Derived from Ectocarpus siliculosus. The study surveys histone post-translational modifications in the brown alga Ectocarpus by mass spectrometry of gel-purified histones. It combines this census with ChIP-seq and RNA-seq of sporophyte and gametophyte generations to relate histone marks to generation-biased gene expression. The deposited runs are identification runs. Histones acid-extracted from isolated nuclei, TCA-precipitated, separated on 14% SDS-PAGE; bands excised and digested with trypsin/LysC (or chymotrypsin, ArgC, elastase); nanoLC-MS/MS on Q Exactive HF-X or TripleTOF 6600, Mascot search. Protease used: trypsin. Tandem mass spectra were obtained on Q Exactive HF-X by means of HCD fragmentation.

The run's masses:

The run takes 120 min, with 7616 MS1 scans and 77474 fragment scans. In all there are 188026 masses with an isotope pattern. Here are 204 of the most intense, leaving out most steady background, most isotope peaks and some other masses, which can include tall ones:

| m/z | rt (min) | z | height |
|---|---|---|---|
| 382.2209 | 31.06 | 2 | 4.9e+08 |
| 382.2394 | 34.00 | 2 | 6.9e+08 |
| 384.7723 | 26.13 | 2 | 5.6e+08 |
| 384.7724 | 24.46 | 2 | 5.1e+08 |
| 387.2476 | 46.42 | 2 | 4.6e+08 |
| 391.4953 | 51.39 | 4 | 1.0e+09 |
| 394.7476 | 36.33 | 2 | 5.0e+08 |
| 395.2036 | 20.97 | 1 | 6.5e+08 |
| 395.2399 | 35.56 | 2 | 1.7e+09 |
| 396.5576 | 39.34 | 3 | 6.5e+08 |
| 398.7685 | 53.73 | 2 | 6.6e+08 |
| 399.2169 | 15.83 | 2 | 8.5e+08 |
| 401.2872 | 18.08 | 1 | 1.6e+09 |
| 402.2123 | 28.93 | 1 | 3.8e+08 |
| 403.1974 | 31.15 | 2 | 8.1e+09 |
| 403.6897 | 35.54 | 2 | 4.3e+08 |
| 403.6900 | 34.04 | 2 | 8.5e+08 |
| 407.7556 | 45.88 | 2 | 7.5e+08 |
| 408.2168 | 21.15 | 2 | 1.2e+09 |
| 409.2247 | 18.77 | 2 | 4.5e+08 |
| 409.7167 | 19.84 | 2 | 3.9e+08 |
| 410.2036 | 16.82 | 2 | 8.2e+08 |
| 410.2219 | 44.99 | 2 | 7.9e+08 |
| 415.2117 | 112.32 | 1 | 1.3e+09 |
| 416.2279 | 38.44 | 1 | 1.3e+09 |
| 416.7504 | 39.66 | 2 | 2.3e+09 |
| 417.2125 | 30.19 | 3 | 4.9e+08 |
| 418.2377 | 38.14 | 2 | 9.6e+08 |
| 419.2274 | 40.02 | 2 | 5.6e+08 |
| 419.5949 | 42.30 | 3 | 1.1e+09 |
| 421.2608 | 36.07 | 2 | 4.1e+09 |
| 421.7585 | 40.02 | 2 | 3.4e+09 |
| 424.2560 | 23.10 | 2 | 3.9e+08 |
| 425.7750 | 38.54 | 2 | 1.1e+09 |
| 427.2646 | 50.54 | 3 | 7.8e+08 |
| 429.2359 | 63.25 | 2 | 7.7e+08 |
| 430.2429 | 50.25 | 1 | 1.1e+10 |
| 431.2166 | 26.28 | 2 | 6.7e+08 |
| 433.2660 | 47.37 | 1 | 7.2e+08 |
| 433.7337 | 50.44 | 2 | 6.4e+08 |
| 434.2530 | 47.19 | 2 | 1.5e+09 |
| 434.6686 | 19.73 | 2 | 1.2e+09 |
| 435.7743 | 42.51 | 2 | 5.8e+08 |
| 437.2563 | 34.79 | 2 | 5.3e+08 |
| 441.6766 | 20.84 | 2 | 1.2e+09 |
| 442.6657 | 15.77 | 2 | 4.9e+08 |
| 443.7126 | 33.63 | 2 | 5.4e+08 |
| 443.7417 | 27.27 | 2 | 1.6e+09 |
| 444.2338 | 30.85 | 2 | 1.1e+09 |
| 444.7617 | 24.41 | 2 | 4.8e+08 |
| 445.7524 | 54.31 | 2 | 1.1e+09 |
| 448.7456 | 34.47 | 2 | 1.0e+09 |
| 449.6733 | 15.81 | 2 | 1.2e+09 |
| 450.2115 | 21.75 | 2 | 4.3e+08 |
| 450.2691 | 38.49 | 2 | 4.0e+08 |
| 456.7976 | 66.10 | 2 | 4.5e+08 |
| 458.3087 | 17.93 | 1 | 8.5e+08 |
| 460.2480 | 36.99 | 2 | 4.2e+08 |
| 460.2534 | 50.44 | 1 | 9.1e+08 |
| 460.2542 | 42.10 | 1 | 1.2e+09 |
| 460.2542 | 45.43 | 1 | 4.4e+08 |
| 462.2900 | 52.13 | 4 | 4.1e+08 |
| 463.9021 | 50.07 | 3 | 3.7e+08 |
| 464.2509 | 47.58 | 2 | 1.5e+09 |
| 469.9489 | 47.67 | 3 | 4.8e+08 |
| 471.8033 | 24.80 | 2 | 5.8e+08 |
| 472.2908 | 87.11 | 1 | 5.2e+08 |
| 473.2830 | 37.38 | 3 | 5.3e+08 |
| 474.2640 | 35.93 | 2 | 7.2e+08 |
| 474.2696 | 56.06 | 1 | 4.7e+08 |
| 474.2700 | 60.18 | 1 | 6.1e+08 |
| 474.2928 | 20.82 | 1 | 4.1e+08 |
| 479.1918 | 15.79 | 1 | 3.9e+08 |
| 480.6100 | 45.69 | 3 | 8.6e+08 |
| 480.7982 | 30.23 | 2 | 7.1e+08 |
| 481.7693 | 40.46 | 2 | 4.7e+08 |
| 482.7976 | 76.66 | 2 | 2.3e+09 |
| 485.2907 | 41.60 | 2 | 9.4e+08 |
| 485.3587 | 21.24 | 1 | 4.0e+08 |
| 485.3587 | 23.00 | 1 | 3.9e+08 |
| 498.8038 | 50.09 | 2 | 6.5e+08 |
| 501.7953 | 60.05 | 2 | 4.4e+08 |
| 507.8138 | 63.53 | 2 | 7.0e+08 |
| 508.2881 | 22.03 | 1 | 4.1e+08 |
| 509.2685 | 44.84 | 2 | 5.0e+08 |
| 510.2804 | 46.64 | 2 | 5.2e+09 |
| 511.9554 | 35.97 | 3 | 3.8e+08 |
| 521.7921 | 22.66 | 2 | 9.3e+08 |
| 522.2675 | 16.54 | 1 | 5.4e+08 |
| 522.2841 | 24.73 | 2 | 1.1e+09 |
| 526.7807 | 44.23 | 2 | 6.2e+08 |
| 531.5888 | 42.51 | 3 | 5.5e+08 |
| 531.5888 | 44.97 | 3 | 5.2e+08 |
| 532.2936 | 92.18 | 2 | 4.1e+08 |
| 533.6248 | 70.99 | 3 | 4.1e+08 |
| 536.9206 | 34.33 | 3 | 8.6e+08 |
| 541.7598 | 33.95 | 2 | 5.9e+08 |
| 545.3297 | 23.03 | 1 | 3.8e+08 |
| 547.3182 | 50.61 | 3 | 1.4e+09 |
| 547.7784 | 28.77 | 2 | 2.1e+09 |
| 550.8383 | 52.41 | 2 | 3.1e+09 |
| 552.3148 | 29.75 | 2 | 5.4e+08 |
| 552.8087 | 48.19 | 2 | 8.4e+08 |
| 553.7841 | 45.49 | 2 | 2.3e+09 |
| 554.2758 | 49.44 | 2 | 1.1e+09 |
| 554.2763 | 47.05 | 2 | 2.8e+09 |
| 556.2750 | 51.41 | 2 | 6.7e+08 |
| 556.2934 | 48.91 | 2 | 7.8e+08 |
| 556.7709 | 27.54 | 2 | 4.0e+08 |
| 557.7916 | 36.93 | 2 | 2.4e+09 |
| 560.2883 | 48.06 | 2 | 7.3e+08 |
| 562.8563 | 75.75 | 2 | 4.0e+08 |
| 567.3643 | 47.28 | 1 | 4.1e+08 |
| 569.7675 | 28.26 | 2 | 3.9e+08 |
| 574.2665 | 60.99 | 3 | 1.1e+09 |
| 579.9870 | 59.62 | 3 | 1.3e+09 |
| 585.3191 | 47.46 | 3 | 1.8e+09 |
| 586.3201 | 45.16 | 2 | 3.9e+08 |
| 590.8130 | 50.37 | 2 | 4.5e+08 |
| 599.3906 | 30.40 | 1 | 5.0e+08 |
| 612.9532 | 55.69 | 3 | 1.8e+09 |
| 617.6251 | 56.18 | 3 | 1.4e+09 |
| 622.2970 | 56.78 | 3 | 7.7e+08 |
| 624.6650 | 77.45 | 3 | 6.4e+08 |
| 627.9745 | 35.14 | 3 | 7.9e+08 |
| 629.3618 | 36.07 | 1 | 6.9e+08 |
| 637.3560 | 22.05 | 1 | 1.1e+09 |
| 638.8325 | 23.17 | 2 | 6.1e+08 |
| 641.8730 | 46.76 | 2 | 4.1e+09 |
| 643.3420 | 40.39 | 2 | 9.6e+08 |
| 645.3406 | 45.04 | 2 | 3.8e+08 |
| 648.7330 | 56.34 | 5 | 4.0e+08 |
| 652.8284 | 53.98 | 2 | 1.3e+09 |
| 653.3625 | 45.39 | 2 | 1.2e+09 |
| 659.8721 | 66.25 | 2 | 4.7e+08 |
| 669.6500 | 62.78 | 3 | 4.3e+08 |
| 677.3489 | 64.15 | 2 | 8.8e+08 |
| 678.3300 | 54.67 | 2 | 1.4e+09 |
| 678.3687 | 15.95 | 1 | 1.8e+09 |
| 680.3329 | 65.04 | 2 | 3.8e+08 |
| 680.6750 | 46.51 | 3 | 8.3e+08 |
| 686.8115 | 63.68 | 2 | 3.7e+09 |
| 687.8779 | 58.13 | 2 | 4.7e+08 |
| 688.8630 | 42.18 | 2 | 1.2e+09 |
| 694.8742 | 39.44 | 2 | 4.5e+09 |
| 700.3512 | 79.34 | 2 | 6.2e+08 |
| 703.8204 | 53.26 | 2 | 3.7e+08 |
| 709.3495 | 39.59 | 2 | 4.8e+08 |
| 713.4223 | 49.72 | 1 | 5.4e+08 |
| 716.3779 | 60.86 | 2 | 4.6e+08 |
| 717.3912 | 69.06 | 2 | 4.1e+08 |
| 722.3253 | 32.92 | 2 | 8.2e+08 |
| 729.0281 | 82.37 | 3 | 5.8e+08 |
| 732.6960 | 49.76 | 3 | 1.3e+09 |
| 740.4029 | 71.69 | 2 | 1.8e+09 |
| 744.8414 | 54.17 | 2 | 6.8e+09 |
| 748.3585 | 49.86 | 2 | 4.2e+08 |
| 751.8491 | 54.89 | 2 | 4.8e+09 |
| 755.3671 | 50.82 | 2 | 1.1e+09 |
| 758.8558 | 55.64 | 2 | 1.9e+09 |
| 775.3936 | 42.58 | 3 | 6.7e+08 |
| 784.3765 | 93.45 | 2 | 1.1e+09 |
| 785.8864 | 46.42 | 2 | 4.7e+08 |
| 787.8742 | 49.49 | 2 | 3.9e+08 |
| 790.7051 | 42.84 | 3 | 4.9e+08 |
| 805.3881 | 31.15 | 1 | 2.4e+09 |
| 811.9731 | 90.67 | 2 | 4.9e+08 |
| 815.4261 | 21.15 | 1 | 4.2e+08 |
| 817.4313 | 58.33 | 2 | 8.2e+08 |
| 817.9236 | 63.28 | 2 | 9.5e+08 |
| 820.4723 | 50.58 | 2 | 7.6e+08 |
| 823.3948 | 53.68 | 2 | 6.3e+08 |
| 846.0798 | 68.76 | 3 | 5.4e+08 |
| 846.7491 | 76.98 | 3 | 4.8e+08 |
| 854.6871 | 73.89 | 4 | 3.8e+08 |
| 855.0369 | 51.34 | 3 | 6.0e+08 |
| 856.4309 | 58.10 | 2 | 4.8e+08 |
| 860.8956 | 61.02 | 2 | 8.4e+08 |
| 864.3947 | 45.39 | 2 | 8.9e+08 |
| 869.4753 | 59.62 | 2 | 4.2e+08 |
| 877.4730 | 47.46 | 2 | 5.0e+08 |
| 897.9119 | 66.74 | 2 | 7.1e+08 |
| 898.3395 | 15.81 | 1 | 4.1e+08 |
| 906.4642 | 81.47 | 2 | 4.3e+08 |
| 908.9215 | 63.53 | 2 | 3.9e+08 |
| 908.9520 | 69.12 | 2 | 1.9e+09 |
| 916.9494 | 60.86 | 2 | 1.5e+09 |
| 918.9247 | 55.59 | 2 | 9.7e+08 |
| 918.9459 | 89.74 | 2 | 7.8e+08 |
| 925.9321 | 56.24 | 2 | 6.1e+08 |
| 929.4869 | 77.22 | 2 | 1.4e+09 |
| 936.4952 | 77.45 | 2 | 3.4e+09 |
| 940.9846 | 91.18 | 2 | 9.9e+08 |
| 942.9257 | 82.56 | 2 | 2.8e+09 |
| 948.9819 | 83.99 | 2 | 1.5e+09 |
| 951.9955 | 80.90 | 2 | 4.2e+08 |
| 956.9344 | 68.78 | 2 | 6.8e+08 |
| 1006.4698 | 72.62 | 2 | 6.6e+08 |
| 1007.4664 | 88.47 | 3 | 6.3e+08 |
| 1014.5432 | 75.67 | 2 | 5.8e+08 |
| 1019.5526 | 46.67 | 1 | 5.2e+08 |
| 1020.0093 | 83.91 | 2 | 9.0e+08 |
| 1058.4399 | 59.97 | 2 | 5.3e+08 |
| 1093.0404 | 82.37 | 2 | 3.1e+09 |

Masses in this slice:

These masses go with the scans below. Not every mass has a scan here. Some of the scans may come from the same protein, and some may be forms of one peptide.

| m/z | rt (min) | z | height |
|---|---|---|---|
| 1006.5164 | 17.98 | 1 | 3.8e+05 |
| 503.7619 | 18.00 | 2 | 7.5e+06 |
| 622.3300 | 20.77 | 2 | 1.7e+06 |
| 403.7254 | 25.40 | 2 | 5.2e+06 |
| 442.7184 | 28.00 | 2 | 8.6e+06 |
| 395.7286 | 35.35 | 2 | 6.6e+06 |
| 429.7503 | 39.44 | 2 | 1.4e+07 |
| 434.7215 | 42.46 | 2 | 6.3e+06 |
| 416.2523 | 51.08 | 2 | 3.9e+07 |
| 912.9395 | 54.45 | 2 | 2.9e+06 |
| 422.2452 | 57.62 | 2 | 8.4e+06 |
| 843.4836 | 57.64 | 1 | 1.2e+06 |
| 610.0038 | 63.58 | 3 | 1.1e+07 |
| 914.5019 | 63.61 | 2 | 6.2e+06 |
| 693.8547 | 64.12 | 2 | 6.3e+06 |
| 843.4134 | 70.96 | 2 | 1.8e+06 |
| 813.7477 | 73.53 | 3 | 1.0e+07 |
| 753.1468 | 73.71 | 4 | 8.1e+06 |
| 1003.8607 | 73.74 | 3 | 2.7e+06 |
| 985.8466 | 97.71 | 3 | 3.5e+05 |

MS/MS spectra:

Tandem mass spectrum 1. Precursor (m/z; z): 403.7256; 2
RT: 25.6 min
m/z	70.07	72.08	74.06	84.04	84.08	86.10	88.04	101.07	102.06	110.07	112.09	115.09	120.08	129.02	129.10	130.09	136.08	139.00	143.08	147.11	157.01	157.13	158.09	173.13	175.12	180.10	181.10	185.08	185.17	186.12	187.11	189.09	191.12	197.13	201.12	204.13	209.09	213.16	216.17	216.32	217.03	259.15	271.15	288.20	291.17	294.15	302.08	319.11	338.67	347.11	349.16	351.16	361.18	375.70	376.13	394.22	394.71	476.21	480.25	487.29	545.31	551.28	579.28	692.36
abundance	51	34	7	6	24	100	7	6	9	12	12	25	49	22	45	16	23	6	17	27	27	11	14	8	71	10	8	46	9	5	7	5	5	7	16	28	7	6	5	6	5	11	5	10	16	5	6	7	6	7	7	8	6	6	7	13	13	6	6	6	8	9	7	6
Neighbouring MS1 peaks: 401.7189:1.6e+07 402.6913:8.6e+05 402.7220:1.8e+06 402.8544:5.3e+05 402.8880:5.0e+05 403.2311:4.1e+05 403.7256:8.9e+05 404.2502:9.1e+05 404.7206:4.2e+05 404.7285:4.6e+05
Ions assigned:
* 147.11 = y1 +K
* 294.15 = y2 +M[+15.9949]
* 480.25 = y4 +SV
* 551.28 = y5 +A
* 143.08 = b2 +AA
* 129.10 = y1-H2O
* 130.09 = y1-NH3
* 487.29 = y5-CH4SO
* 115.09 = a2
* 72.08 = Imm-V
* 84.08 = Imm-K-NH3
* 86.10 = Imm-L/I
ID: AALASVM[+15.9949]K
Chance of being right: 0.80
Source protein: Mitochondrial phosphate carrier protein (Esi_0000_0547, D8LBM7), if the peptide is right

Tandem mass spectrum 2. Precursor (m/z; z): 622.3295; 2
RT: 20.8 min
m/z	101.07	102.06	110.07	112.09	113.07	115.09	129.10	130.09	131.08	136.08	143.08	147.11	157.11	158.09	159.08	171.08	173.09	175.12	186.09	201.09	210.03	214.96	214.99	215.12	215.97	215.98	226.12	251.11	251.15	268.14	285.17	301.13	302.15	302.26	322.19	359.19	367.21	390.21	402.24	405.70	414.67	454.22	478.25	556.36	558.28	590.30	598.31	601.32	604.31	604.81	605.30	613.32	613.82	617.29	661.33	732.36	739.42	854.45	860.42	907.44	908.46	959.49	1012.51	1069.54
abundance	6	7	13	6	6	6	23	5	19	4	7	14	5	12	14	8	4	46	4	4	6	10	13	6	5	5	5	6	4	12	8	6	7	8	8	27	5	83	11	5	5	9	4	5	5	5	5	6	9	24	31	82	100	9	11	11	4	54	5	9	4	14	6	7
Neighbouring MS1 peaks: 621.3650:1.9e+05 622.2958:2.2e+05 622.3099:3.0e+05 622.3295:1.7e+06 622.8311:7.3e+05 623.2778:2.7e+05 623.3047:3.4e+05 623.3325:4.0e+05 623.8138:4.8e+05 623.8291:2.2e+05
Ions assigned:
* 175.12 = y1 +R
* 390.21 = y4 +ASG
* 604.31 = y6 +VD
* 661.33 = y7 +G
* 732.36 = y8 +A
* 860.42 = y9 +Q
* 959.49 = y10 +V
* 285.17 = b2 +QR
* 739.42 = b7
* 854.45 = b8 +D
* 1012.51 = b10 +AS
* 1069.54 = b11 +G
* 157.11 = y1-H2O
* 158.09 = y1-NH3
* 215.12 = y2-NH3
* 302.15 = y3-NH3
* 268.14 = b2-NH3
* 367.21 = b3-NH3
* 908.46 = b9-NH3
* 101.07 = a1
* 613.32 = prec-H2O(2+)
* 613.82 = prec-NH3(2+)
* 131.08 = int. AS-CO
* 159.08 = int. AS
* 112.09 = Imm-R-NH3
ID: QRVQAGVDASGR
Chance of being right: 0.99
Source protein: Mitochondrial phosphate carrier protein (Esi_0000_0547, D8LBM7)

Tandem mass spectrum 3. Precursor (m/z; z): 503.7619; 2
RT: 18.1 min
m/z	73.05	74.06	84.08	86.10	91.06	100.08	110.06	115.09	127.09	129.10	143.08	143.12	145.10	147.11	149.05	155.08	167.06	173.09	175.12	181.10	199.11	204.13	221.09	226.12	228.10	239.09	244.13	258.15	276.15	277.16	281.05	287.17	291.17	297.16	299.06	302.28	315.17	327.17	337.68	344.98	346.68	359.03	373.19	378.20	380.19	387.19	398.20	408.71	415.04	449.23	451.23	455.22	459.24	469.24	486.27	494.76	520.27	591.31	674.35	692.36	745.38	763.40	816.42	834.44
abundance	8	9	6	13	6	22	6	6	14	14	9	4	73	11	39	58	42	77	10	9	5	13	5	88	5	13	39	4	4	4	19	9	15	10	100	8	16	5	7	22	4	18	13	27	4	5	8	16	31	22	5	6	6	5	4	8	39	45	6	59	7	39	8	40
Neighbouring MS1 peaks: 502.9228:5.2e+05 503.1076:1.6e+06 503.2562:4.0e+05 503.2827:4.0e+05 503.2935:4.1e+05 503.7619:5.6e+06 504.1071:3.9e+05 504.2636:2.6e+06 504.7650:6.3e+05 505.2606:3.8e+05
Ions assigned:
* 147.11 = y1 +K
* 204.13 = y2 +G
* 291.17 = y3 +S
* 378.20 = y4 +S
* 449.23 = y5 +A
* 520.27 = y6 +A
* 591.31 = y7 +A
* 692.36 = y8 +T
* 346.68 = y8(2+)
* 763.40 = y9 +A
* 834.44 = y10 +A
* 173.09 = b2 +AT
* 244.13 = b3 +A
* 315.17 = b4 +A
* 129.10 = y1-H2O
* 674.35 = y8-H2O
* 337.68 = y8-H2O(2+)
* 745.38 = y9-H2O
* 373.19 = y9-H2O(2+)
* 816.42 = y10-H2O
* 408.71 = y10-H2O(2+)
* 459.24 = y11-H2O(2+)
* 155.08 = b2-H2O
* 226.12 = b3-H2O
* 297.16 = b4-H2O
* 398.20 = b5-H2O
* 469.24 = b6-H2O
* 145.10 = a2
* 287.17 = a4
* 494.76 = prec-H2O(2+)
* 115.09 = int. AA-CO
* 143.08 = int. AA
* 74.06 = Imm-T
* 84.08 = Imm-K-NH3
ID: ATAATAAASSGK
Chance of being right: 0.99
Source protein: Mitochondrial phosphate carrier protein (Esi_0000_0547, D8LBM7)

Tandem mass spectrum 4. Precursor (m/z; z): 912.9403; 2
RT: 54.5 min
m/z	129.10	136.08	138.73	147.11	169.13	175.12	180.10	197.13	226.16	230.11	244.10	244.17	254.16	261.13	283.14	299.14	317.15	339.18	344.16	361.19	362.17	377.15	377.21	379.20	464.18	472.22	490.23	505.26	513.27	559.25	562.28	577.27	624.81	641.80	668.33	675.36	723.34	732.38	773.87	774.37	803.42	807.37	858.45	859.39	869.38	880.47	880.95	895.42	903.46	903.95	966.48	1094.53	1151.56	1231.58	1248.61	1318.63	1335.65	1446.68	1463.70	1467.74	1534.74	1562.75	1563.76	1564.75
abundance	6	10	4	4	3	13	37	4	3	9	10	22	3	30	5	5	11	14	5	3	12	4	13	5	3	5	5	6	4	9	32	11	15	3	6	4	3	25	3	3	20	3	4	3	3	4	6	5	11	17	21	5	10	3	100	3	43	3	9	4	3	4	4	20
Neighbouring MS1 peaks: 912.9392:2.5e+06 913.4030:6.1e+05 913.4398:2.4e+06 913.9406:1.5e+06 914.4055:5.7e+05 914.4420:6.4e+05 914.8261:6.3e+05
Ions assigned:
* 175.12 = y1 +R
* 505.26 = y4 +GC[+57.0215]L
* 562.28 = y5 +G
* 675.36 = y6 +I
* 732.38 = y7 +G
* 803.42 = y8 +A
* 966.48 = y9 +Y
* 1094.53 = y10 +Q
* 1151.56 = y11 +G
* 1248.61 = y12 +P
* 624.81 = y12(2+)
* 1335.65 = y13 +S
* 668.33 = y13(2+)
* 1463.70 = y14 +Q
* 1564.75 = y15 +T
* 261.13 = b2 +LM[+15.9949]
* 362.17 = b3 +T
* 490.23 = b4 +Q
* 577.27 = b5 +S
* 859.39 = b8 +PGQ
* 1231.58 = y12-NH3
* 1318.63 = y13-NH3
* 1446.68 = y14-NH3
* 773.87 = y15-H2O(2+)
* 774.37 = y15-NH3(2+)
* 197.13 = b2-CH4SO
* 344.16 = b3-H2O
* 472.22 = b4-H2O
* 513.27 = b5-CH4SO
* 559.25 = b5-H2O
* 230.11 = int. TQ
* 283.14 = int. PGQ
* 299.14 = int. TQS-H2O
* 317.15 = int. TQS
* 377.15 = int. M[+15.9949]TQ
* 464.18 = int. M[+15.9949]TQS
* 136.08 = Imm-Y
ID: LM[+15.9949]TQSPGQYAGIGGC[+57.0215]LR
Chance of being right: 0.99
Source protein: Mitochondrial phosphate carrier protein (Esi_0000_0547, D8LBM7)

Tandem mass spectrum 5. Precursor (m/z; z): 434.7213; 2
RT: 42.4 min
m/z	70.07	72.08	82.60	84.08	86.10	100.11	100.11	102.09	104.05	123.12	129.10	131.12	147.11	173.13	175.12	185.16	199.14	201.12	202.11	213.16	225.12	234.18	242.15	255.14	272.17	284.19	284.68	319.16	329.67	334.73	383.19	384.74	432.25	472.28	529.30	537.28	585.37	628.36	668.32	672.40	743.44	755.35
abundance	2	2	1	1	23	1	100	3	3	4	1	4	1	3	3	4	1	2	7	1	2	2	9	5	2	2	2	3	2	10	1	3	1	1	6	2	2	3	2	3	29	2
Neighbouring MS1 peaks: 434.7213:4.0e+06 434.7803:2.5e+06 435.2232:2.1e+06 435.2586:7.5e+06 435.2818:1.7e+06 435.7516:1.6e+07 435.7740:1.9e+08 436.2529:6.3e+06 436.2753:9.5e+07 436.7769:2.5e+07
Ions assigned:
* 175.12 = y1 +R
* 537.28 = y4 +NTF
* 668.32 = y5 +M
* 755.35 = y6 +S
* 201.12 = b2 +LS
* 173.13 = a2
* 86.10 = Imm-L/I
* 104.05 = Imm-M
ID: LSMNTFR
Chance of being right: 0.98
Source protein: Mitochondrial phosphate carrier protein (Esi_0000_0547, D8LBM7)
Apparently also in the isolation window: LQVPIGDK, 2+, precursor 435.26. Ions: y1 147.11, b2 242.15, y3 319.16, y4 432.25, y5 529.30, y6 628.36

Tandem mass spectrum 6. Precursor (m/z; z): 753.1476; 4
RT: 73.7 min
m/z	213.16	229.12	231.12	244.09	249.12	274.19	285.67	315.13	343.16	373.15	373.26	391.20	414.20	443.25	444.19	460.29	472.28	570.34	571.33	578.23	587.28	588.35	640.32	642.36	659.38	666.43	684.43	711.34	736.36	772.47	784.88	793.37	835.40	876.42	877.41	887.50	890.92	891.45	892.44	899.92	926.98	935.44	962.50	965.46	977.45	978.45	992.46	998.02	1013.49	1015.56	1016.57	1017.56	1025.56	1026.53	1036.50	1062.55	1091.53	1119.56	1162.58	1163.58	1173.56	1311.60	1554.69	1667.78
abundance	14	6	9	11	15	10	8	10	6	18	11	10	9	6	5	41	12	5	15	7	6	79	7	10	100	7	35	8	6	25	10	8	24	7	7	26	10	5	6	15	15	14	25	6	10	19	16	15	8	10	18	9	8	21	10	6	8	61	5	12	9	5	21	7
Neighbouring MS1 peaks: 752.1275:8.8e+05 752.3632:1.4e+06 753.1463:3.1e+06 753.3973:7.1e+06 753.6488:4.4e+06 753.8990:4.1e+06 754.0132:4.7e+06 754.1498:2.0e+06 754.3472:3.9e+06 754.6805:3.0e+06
Ions assigned:
* 274.19 = y2 +VR
* 373.26 = y3 +V
* 460.29 = y4 +S
* 588.35 = y5 +Q
* 659.38 = y6 +A
* 772.47 = y7 +L
* 887.50 = y8 +D
* 1015.56 = y10 +GA
* 1163.58 = y24(2+)
* 213.16 = b2 +VL
* 443.25 = b4 +TE
* 684.43 = b6 +KL
* 1025.56 = b9 +PED
* 926.98 = b18(2+)
* 962.50 = b19(2+) +A
* 998.02 = b20(2+) +A
* 1026.53 = b21(2+) +G
* 1119.56 = b23(2+) +AD
* 570.34 = y5-H2O
* 285.67 = y5-H2O(2+)
* 642.36 = y6-NH3
* 229.12 = int. DL
* 244.09 = int. GAD
* 315.13 = int. AGAD
* 472.28 = int. LTEK
ID: VLTEKLPEDYASVAHAGAAAGADLAQSVVR
Chance of being right: 0.99
Source protein: Mitochondrial phosphate carrier protein (Esi_0000_0547, D8LBM7)

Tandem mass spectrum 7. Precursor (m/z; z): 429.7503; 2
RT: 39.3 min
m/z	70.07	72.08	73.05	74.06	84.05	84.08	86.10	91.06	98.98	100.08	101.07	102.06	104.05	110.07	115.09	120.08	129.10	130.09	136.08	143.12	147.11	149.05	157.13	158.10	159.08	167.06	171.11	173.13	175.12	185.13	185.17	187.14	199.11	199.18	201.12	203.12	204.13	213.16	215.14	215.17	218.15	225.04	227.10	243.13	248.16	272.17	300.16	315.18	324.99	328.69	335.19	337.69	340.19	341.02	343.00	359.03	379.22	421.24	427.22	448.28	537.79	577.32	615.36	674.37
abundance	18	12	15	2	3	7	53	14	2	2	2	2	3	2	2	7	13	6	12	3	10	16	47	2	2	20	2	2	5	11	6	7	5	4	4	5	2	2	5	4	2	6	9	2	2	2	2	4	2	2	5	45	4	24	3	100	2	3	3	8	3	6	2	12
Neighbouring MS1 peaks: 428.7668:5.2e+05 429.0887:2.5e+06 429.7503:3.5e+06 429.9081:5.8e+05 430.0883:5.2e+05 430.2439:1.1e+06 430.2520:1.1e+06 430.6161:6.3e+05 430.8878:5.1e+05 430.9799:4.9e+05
Ions assigned:
* 147.11 = y1 +K
* 248.16 = y2 +T
* 335.19 = y3 +S
* 448.28 = y4 +L
* 577.32 = y5 +E
* 674.37 = y6 +P
* 337.69 = y6(2+)
* 185.13 = b2 +AL
* 129.10 = y1-H2O
* 130.09 = y1-NH3
* 328.69 = y6-H2O(2+)
* 157.13 = a2
* 421.24 = prec-NH3(2+)
* 340.19 = int. LPE
* 427.22 = int. PELS
* 70.07 = Imm-P
* 74.06 = Imm-T
* 84.05 = Imm-E-H2O
* 84.08 = Imm-K-NH3
* 86.10 = Imm-L/I
* 102.06 = Imm-E
ID: ALPELSTK
Chance of being right: 0.99
Source protein: Mitochondrial phosphate carrier protein (Esi_0000_0547, D8LBM7)

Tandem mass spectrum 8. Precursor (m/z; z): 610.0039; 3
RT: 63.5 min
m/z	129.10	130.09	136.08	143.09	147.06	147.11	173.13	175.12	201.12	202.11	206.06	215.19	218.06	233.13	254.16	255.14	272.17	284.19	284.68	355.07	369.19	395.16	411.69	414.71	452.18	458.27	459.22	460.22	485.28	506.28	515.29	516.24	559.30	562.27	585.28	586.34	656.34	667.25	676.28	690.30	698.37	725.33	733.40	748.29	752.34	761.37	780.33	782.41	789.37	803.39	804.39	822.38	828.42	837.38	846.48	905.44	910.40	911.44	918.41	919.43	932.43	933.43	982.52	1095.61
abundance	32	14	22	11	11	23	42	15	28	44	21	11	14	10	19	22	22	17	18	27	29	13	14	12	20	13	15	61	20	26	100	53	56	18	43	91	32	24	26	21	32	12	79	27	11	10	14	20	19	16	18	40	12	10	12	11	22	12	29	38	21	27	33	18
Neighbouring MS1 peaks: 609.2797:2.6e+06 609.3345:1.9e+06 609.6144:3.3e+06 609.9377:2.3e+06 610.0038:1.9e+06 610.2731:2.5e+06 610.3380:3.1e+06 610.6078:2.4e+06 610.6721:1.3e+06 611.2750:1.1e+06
Ions assigned:
* 175.12 = y1 +R
* 272.17 = y2 +P
* 458.27 = y4 +SV
* 515.29 = y5 +G
* 586.34 = y6 +A
* 733.40 = y7 +F
* 846.48 = y8 +L
* 201.12 = b2 +SI
* 982.52 = b10
* 1095.61 = b11 +L
* 254.16 = y2-H2O
* 255.14 = y2-NH3
* 173.13 = a2
ID: SILKEEGPGALFAGSVPR
Chance of being right: 0.90
Source protein: Mitochondrial phosphate carrier protein (Esi_0000_0547, D8LBM7)

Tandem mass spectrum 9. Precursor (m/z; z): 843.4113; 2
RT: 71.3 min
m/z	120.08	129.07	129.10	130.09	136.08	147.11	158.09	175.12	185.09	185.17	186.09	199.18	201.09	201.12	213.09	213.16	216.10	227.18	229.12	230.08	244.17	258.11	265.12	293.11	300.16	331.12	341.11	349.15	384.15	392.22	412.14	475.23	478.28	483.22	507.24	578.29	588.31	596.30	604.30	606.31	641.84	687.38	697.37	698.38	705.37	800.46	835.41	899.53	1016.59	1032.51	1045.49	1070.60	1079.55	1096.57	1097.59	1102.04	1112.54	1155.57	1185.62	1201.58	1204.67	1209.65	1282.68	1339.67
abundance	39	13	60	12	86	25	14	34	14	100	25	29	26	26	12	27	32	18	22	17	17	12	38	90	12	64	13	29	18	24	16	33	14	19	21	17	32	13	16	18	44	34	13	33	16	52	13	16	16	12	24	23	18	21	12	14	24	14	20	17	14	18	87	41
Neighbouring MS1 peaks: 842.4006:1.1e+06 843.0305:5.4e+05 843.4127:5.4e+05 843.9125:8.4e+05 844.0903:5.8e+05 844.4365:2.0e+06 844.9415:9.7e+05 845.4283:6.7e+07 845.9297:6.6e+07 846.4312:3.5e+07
Ions assigned: none made
ID: no peptide assigned

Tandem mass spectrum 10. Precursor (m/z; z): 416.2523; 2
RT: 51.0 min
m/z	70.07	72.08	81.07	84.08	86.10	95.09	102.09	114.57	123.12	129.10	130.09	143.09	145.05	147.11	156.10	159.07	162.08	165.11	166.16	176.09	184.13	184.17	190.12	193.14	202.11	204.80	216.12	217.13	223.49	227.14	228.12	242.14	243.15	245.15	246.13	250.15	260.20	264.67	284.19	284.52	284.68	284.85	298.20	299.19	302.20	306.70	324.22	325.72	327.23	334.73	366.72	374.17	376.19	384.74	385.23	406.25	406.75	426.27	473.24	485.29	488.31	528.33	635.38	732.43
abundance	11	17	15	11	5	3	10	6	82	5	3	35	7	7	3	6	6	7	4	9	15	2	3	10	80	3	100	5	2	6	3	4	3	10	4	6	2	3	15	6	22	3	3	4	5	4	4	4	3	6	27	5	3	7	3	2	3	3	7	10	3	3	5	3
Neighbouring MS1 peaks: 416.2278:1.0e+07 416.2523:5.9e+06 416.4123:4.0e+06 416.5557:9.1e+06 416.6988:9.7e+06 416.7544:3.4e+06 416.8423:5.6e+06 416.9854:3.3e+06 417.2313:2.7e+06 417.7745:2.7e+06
Ions assigned:
* 147.11 = y1 +K
* 260.20 = y2 +I
* 488.31 = y4 +EV
* 635.38 = y5 +F
* 732.43 = y6 +P
* 366.72 = y6(2+)
* 473.24 = b4
* 129.10 = y1-H2O
* 130.09 = y1-NH3
* 70.07 = Imm-P
* 72.08 = Imm-V
* 84.08 = Imm-K-NH3
* 86.10 = Imm-L/I
ID: VPFEVIK
Chance of being right: 0.90
Source protein: Mitochondrial phosphate carrier protein (Esi_0000_0547, D8LBM7)

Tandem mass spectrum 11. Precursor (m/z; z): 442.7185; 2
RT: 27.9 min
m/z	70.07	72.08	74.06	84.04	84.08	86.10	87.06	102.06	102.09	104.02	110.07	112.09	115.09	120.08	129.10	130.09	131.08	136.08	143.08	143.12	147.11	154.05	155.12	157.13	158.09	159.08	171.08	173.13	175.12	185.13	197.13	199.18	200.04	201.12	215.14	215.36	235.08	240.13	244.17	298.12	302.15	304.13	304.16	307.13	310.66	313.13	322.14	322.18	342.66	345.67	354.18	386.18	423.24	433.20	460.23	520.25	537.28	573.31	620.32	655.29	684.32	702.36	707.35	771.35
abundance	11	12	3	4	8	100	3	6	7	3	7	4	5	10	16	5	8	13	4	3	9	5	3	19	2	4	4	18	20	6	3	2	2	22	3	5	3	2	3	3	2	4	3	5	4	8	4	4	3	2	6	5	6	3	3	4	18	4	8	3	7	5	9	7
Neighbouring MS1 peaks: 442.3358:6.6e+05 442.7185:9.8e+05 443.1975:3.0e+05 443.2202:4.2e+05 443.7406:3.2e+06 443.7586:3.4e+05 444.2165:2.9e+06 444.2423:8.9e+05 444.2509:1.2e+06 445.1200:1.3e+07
Relative to scan 5, this peptide measures about 15.99 Da heavier. The peaks in common include that scan's b2, y1 and y4. Moved by the same mass: that scan's y5 to 684.32, y6 to 771.35.
Ions assigned:
* 175.12 = y1 +R
* 322.18 = y2 +F
* 423.24 = y3 +T
* 537.28 = y4 +N
* 684.32 = y5 +M[+15.9949]
* 342.66 = y5(2+)
* 771.35 = y6 +S
* 386.18 = y6(2+)
* 201.12 = b2 +LS
* 158.09 = y1-NH3
* 520.25 = y4-NH3
* 620.32 = y5-CH4SO
* 310.66 = y5-CH4SO(2+)
* 707.35 = y6-CH4SO
* 354.18 = y6-CH4SO(2+)
* 173.13 = a2
* 235.08 = int. SM[+15.9949]
* 74.06 = Imm-T
* 86.10 = Imm-L/I
* 87.06 = Imm-N
* 112.09 = Imm-R-NH3
* 120.08 = Imm-F
ID: LSM[+15.9949]NTFR
Chance of being right: 0.99
Source protein: Mitochondrial phosphate carrier protein (Esi_0000_0547, D8LBM7)

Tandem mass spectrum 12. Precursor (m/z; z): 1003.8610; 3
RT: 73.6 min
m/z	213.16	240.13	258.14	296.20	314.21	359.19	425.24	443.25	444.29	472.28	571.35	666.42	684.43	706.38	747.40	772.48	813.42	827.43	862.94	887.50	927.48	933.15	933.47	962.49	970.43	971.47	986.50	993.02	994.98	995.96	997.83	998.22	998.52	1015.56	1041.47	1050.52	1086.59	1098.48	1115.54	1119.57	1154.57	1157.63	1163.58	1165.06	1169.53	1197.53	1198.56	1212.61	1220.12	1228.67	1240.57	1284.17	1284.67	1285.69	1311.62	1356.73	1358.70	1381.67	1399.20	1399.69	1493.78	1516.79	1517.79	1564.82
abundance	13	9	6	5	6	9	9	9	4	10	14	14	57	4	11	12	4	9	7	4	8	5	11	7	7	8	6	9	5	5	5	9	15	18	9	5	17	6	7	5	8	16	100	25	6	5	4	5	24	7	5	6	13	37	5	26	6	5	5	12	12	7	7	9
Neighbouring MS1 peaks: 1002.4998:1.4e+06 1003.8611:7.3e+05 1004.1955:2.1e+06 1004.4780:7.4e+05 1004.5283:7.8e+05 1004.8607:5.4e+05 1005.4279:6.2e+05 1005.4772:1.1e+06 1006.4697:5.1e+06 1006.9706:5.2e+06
Same neutral mass as scan 6, in a different charge state and at about the same time. Shared peaks include scan 6's b4, b6, b19(2+), b23(2+), y7, y8, y10 and y24(2+).
Ions assigned:
* 772.48 = y7
* 887.50 = y8 +D
* 1015.56 = y10 +GA
* 1086.59 = y11 +A
* 1157.63 = y12 +A
* 1228.67 = y13 +A
* 1285.69 = y14 +G
* 1356.73 = y15 +A
* 1493.78 = y16 +H
* 747.40 = y16(2+)
* 1564.82 = y17 +A
* 993.02 = y21(2+)
* 1050.52 = y22(2+) +D
* 1163.58 = y24(2+) +PE
* 1220.12 = y25(2+) +L
* 1284.17 = y26(2+) +K
* 1399.20 = y28(2+) +TE
* 213.16 = b2 +VL
* 314.21 = b3 +T
* 443.25 = b4 +E
* 571.35 = b5 +K
* 684.43 = b6 +L
* 1516.79 = b14
* 827.43 = b15(2+) +H
* 862.94 = b16(2+) +A
* 962.49 = b19(2+) +GAA
* 1119.57 = b23(2+)
* 998.52 = y10-NH3
* 1154.57 = y24-H2O(2+)
* 296.20 = b3-H2O
* 425.24 = b4-H2O
* 666.42 = b6-H2O
* 240.13 = int. EK-H2O
* 258.14 = int. EK
* 359.19 = int. TEK
* 472.28 = int. LTEK
* 1284.67 = y26(2+) isotope
* 1399.69 = y28(2+) isotope
* 1517.79 = b14 isotope
ID: VLTEKLPEDYASVAHAGAAAGADLAQSVVR
Chance of being right: 0.99
Source protein: Mitochondrial phosphate carrier protein (Esi_0000_0547, D8LBM7)

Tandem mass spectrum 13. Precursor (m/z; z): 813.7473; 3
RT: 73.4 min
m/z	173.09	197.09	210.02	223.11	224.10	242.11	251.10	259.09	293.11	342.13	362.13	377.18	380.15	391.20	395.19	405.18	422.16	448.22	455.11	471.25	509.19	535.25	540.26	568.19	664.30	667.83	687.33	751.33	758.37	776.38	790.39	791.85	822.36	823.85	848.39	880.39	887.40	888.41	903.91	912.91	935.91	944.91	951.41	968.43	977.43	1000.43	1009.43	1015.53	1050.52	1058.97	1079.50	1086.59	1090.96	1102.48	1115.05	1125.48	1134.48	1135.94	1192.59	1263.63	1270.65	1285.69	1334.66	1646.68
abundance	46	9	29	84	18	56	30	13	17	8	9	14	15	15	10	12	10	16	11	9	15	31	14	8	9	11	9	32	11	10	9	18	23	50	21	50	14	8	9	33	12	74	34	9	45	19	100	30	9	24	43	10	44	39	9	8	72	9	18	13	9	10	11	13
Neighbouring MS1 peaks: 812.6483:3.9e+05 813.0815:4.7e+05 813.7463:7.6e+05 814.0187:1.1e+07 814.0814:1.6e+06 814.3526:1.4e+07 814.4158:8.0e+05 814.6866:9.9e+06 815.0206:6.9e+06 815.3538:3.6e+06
Relative to scan 12, this peptide measures about 570.34 Da lighter. The peaks in common include scan 12's y11, y14 and y22(2+).
Ions assigned:
* 1086.59 = y11
* 1285.69 = y14 +GAA
* 1050.52 = y22(2+)
* 1115.05 = y23(2+) +E
* 471.25 = y9-NH3(2+)
ID: LPEDYASVAHAGAAAGADLAQSVVR
Chance of being right: 0.60
Source protein: Mitochondrial phosphate carrier protein (Esi_0000_0547, D8LBM7), if the peptide is right

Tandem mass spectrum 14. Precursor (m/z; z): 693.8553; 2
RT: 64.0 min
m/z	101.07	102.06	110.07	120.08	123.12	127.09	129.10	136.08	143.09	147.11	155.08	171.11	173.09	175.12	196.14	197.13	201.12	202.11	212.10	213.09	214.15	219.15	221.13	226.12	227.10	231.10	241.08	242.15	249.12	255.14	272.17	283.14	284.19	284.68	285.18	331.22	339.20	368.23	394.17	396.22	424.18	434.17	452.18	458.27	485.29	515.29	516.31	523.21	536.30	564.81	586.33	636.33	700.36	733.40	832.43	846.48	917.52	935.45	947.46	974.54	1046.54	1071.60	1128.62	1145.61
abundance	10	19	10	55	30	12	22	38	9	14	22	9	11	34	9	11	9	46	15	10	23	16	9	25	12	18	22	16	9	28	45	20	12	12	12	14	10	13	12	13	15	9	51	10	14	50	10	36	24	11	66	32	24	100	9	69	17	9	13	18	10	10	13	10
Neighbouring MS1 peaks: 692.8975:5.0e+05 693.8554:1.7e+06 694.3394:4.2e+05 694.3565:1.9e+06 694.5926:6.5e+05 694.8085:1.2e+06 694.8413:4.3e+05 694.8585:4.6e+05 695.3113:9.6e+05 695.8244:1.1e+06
Against scan 8, this peptide measures about 441.29 Da lighter. The peaks in common include scan 8's y1, y2, y4, y5, y6, y7 and y8.
Ions assigned:
* 175.12 = y1 +R
* 272.17 = y2 +P
* 458.27 = y4 +SV
* 515.29 = y5 +G
* 586.33 = y6 +A
* 733.40 = y7 +F
* 846.48 = y8 +L
* 917.52 = y9 +A
* 974.54 = y10 +G
* 1071.60 = y11 +P
* 536.30 = y11(2+)
* 1128.62 = y12 +G
* 564.81 = y12(2+)
* 255.14 = y2-NH3
* 241.08 = b2-H2O
* 452.18 = b5-H2O
* 523.21 = b6-H2O
* 102.06 = a1
* 231.10 = a2
* 127.09 = int. GP-CO
* 155.08 = int. GP
* 197.13 = int. VP
* 212.10 = int. GPG
* 226.12 = int. PGA
* 242.15 = int. GAL
* 283.14 = int. GPGA
* 339.20 = int. PGAL
* 120.08 = Imm-F
ID: EEGPGALFAGSVPR
Chance of being right: 0.99
Source protein: Mitochondrial phosphate carrier protein (Esi_0000_0547, D8LBM7)

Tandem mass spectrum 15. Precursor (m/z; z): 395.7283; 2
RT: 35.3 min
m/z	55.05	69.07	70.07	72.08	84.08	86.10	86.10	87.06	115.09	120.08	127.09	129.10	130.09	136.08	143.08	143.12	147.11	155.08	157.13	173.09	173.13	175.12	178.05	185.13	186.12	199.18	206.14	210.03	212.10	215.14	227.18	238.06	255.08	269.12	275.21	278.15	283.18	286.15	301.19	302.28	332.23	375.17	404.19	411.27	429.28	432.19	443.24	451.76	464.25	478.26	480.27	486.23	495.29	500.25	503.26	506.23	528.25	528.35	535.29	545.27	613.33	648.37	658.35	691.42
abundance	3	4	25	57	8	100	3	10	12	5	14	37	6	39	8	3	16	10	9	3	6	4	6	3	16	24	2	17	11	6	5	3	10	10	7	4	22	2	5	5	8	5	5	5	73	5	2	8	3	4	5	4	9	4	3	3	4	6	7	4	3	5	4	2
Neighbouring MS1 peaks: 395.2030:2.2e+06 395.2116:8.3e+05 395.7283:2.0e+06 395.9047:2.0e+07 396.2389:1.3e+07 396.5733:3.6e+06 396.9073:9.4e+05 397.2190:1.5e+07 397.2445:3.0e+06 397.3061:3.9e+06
Ions assigned:
* 147.11 = y1 +K
* 278.15 = y2 +M
* 464.25 = y4 +SV
* 535.29 = y5 +A
* 648.37 = y6 +L
* 143.08 = b2 +AA
* 129.10 = y1-H2O
* 130.09 = y1-NH3
* 495.29 = b6-H2O
* 115.09 = a2
* 72.08 = Imm-V
* 84.08 = Imm-K-NH3
* 86.10 = Imm-L/I
ID: AALASVMK
Chance of being right: 0.75
Source protein: Mitochondrial phosphate carrier protein (Esi_0000_0547, D8LBM7), if the peptide is right
Apparently also in the isolation window: ILGPNYVPGKK, 3+, precursor 395.90. Ions: b2 227.18, y2 275.21, y3 332.23, y4 429.28, y5 528.35, b6 658.35, y6 691.42

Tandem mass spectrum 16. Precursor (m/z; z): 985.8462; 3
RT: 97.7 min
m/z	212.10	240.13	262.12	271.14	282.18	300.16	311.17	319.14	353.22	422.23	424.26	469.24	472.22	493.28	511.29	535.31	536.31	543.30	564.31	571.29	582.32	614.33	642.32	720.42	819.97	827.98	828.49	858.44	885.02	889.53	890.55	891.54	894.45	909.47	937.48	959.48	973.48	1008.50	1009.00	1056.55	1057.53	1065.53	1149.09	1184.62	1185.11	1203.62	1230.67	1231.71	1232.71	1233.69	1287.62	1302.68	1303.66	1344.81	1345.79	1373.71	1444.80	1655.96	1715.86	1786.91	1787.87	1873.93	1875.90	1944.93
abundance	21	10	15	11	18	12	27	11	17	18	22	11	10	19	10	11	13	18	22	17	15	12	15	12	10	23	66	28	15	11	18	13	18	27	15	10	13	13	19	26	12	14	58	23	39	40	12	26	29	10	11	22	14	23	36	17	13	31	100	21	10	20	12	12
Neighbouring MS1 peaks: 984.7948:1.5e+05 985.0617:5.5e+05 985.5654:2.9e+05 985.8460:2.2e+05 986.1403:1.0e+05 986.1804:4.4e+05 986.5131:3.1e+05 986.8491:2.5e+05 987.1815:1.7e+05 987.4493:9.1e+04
Ions assigned:
* 909.47 = y8
* 1056.55 = y9 +F
* 1203.62 = y10 +F
* 1302.68 = y11 +V
* 1373.71 = y12 +A
* 1715.86 = y15 +PC[+71.0371]A
* 858.44 = y15(2+)
* 1786.91 = y16 +A
* 1873.93 = y17 +S
* 937.48 = y17(2+)
* 1944.93 = y18 +A
* 1008.50 = y19(2+) +A
* 1149.09 = y22(2+) +PAI
* 1184.62 = y23(2+) +A
* 472.22 = b5-NH3
* 571.29 = b6-NH3
* 642.32 = b7-NH3
* 240.13 = int. APA
* 271.14 = int. NGV
* 282.18 = int. PAI
* 319.14 = int. FNG
* 353.22 = int. APAI
* 511.29 = int. PAIAAS
* 1009.00 = y19(2+) isotope
* 1185.11 = y23(2+) isotope
ID: GLFNGVAPAIAASAPC[+71.0371]AAVFFGAYDSLKR
Chance of being right: 0.40
Source protein: Mitochondrial phosphate carrier protein (Esi_0000_0547, D8LBM7), if the peptide is right

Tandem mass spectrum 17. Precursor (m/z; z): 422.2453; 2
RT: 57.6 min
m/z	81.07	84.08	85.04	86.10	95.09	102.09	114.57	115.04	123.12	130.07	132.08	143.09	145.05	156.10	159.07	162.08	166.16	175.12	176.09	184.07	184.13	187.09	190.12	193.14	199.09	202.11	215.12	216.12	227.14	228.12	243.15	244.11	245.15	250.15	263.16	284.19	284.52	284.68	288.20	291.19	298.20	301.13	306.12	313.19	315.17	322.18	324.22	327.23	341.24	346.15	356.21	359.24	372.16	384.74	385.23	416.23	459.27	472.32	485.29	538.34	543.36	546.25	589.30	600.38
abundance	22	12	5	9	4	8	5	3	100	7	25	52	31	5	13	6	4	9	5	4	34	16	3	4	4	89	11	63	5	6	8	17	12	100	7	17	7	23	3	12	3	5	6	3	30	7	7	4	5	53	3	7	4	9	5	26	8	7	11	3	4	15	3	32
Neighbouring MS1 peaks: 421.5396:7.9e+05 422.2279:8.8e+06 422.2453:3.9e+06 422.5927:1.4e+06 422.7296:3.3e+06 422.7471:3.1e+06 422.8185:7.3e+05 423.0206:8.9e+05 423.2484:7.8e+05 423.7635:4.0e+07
Ions assigned:
* 175.12 = y1 +R
* 288.20 = y2 +L
* 359.24 = y3 +A
* 472.32 = y4 +L
* 543.36 = y5 +A
* 600.38 = y6 +G
* 244.11 = b2 +GW
* 301.13 = b3 +G
* 372.16 = b4 +A
* 86.10 = Imm-L/I
ID: GWGALALR
Chance of being right: 0.90
Source protein: Mitochondrial phosphate carrier protein (Esi_0000_0547, D8LBM7)

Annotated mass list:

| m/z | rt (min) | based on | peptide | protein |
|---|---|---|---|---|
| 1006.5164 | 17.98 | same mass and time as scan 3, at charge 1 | ATAATAAASSGK | Mitochondrial phosphate carrier protein (D8LBM7) |
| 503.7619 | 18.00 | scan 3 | ATAATAAASSGK | Mitochondrial phosphate carrier protein (D8LBM7) |
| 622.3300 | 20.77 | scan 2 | QRVQAGVDASGR | Mitochondrial phosphate carrier protein (D8LBM7) |
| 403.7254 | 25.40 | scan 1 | AALASVM[+15.9949]K (uncertain) | Mitochondrial phosphate carrier protein (D8LBM7), if the peptide is right |
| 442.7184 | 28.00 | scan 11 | LSM[+15.9949]NTFR | Mitochondrial phosphate carrier protein (D8LBM7) |
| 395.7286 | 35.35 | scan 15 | AALASVMK (uncertain) | Mitochondrial phosphate carrier protein (D8LBM7), if the peptide is right |
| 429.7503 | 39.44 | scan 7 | ALPELSTK | Mitochondrial phosphate carrier protein (D8LBM7) |
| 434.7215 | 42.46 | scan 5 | LSMNTFR | Mitochondrial phosphate carrier protein (D8LBM7) |
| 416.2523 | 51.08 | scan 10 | VPFEVIK | Mitochondrial phosphate carrier protein (D8LBM7) |
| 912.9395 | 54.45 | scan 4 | LM[+15.9949]TQSPGQYAGIGGC[+57.0215]LR | Mitochondrial phosphate carrier protein (D8LBM7) |
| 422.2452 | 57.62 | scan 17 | GWGALALR | Mitochondrial phosphate carrier protein (D8LBM7) |
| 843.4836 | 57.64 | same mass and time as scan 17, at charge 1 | GWGALALR | Mitochondrial phosphate carrier protein (D8LBM7) |
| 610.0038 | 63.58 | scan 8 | SILKEEGPGALFAGSVPR | Mitochondrial phosphate carrier protein (D8LBM7) |
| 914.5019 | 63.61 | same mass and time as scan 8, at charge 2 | SILKEEGPGALFAGSVPR | Mitochondrial phosphate carrier protein (D8LBM7) |
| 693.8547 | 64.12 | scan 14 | EEGPGALFAGSVPR | Mitochondrial phosphate carrier protein (D8LBM7) |
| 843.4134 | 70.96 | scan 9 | unlabelled | - |
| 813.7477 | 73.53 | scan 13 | LPEDYASVAHAGAAAGADLAQSVVR (uncertain) | Mitochondrial phosphate carrier protein (D8LBM7), if the peptide is right |
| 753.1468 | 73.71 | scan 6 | VLTEKLPEDYASVAHAGAAAGADLAQSVVR | Mitochondrial phosphate carrier protein (D8LBM7) |
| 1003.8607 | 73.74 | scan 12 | VLTEKLPEDYASVAHAGAAAGADLAQSVVR | Mitochondrial phosphate carrier protein (D8LBM7) |
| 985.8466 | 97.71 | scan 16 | GLFNGVAPAIAASAPC[+71.0371]AAVFFGAYDSLKR (only a guess) | Mitochondrial phosphate carrier protein (D8LBM7), if the peptide is right |

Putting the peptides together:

- Scans 2, 3, 4, 5, 6, 7, 8, 10, 11, 12, 14 and 17: 10 peptides of Mitochondrial phosphate carrier protein (Esi_0000_0547, D8LBM7). These scans cover residues 45-52, 91-97, 127-175, 193-200, 257-291 and 321-332 of its 334 residues. Scans 1, 13, 15 and 16 may belong here too.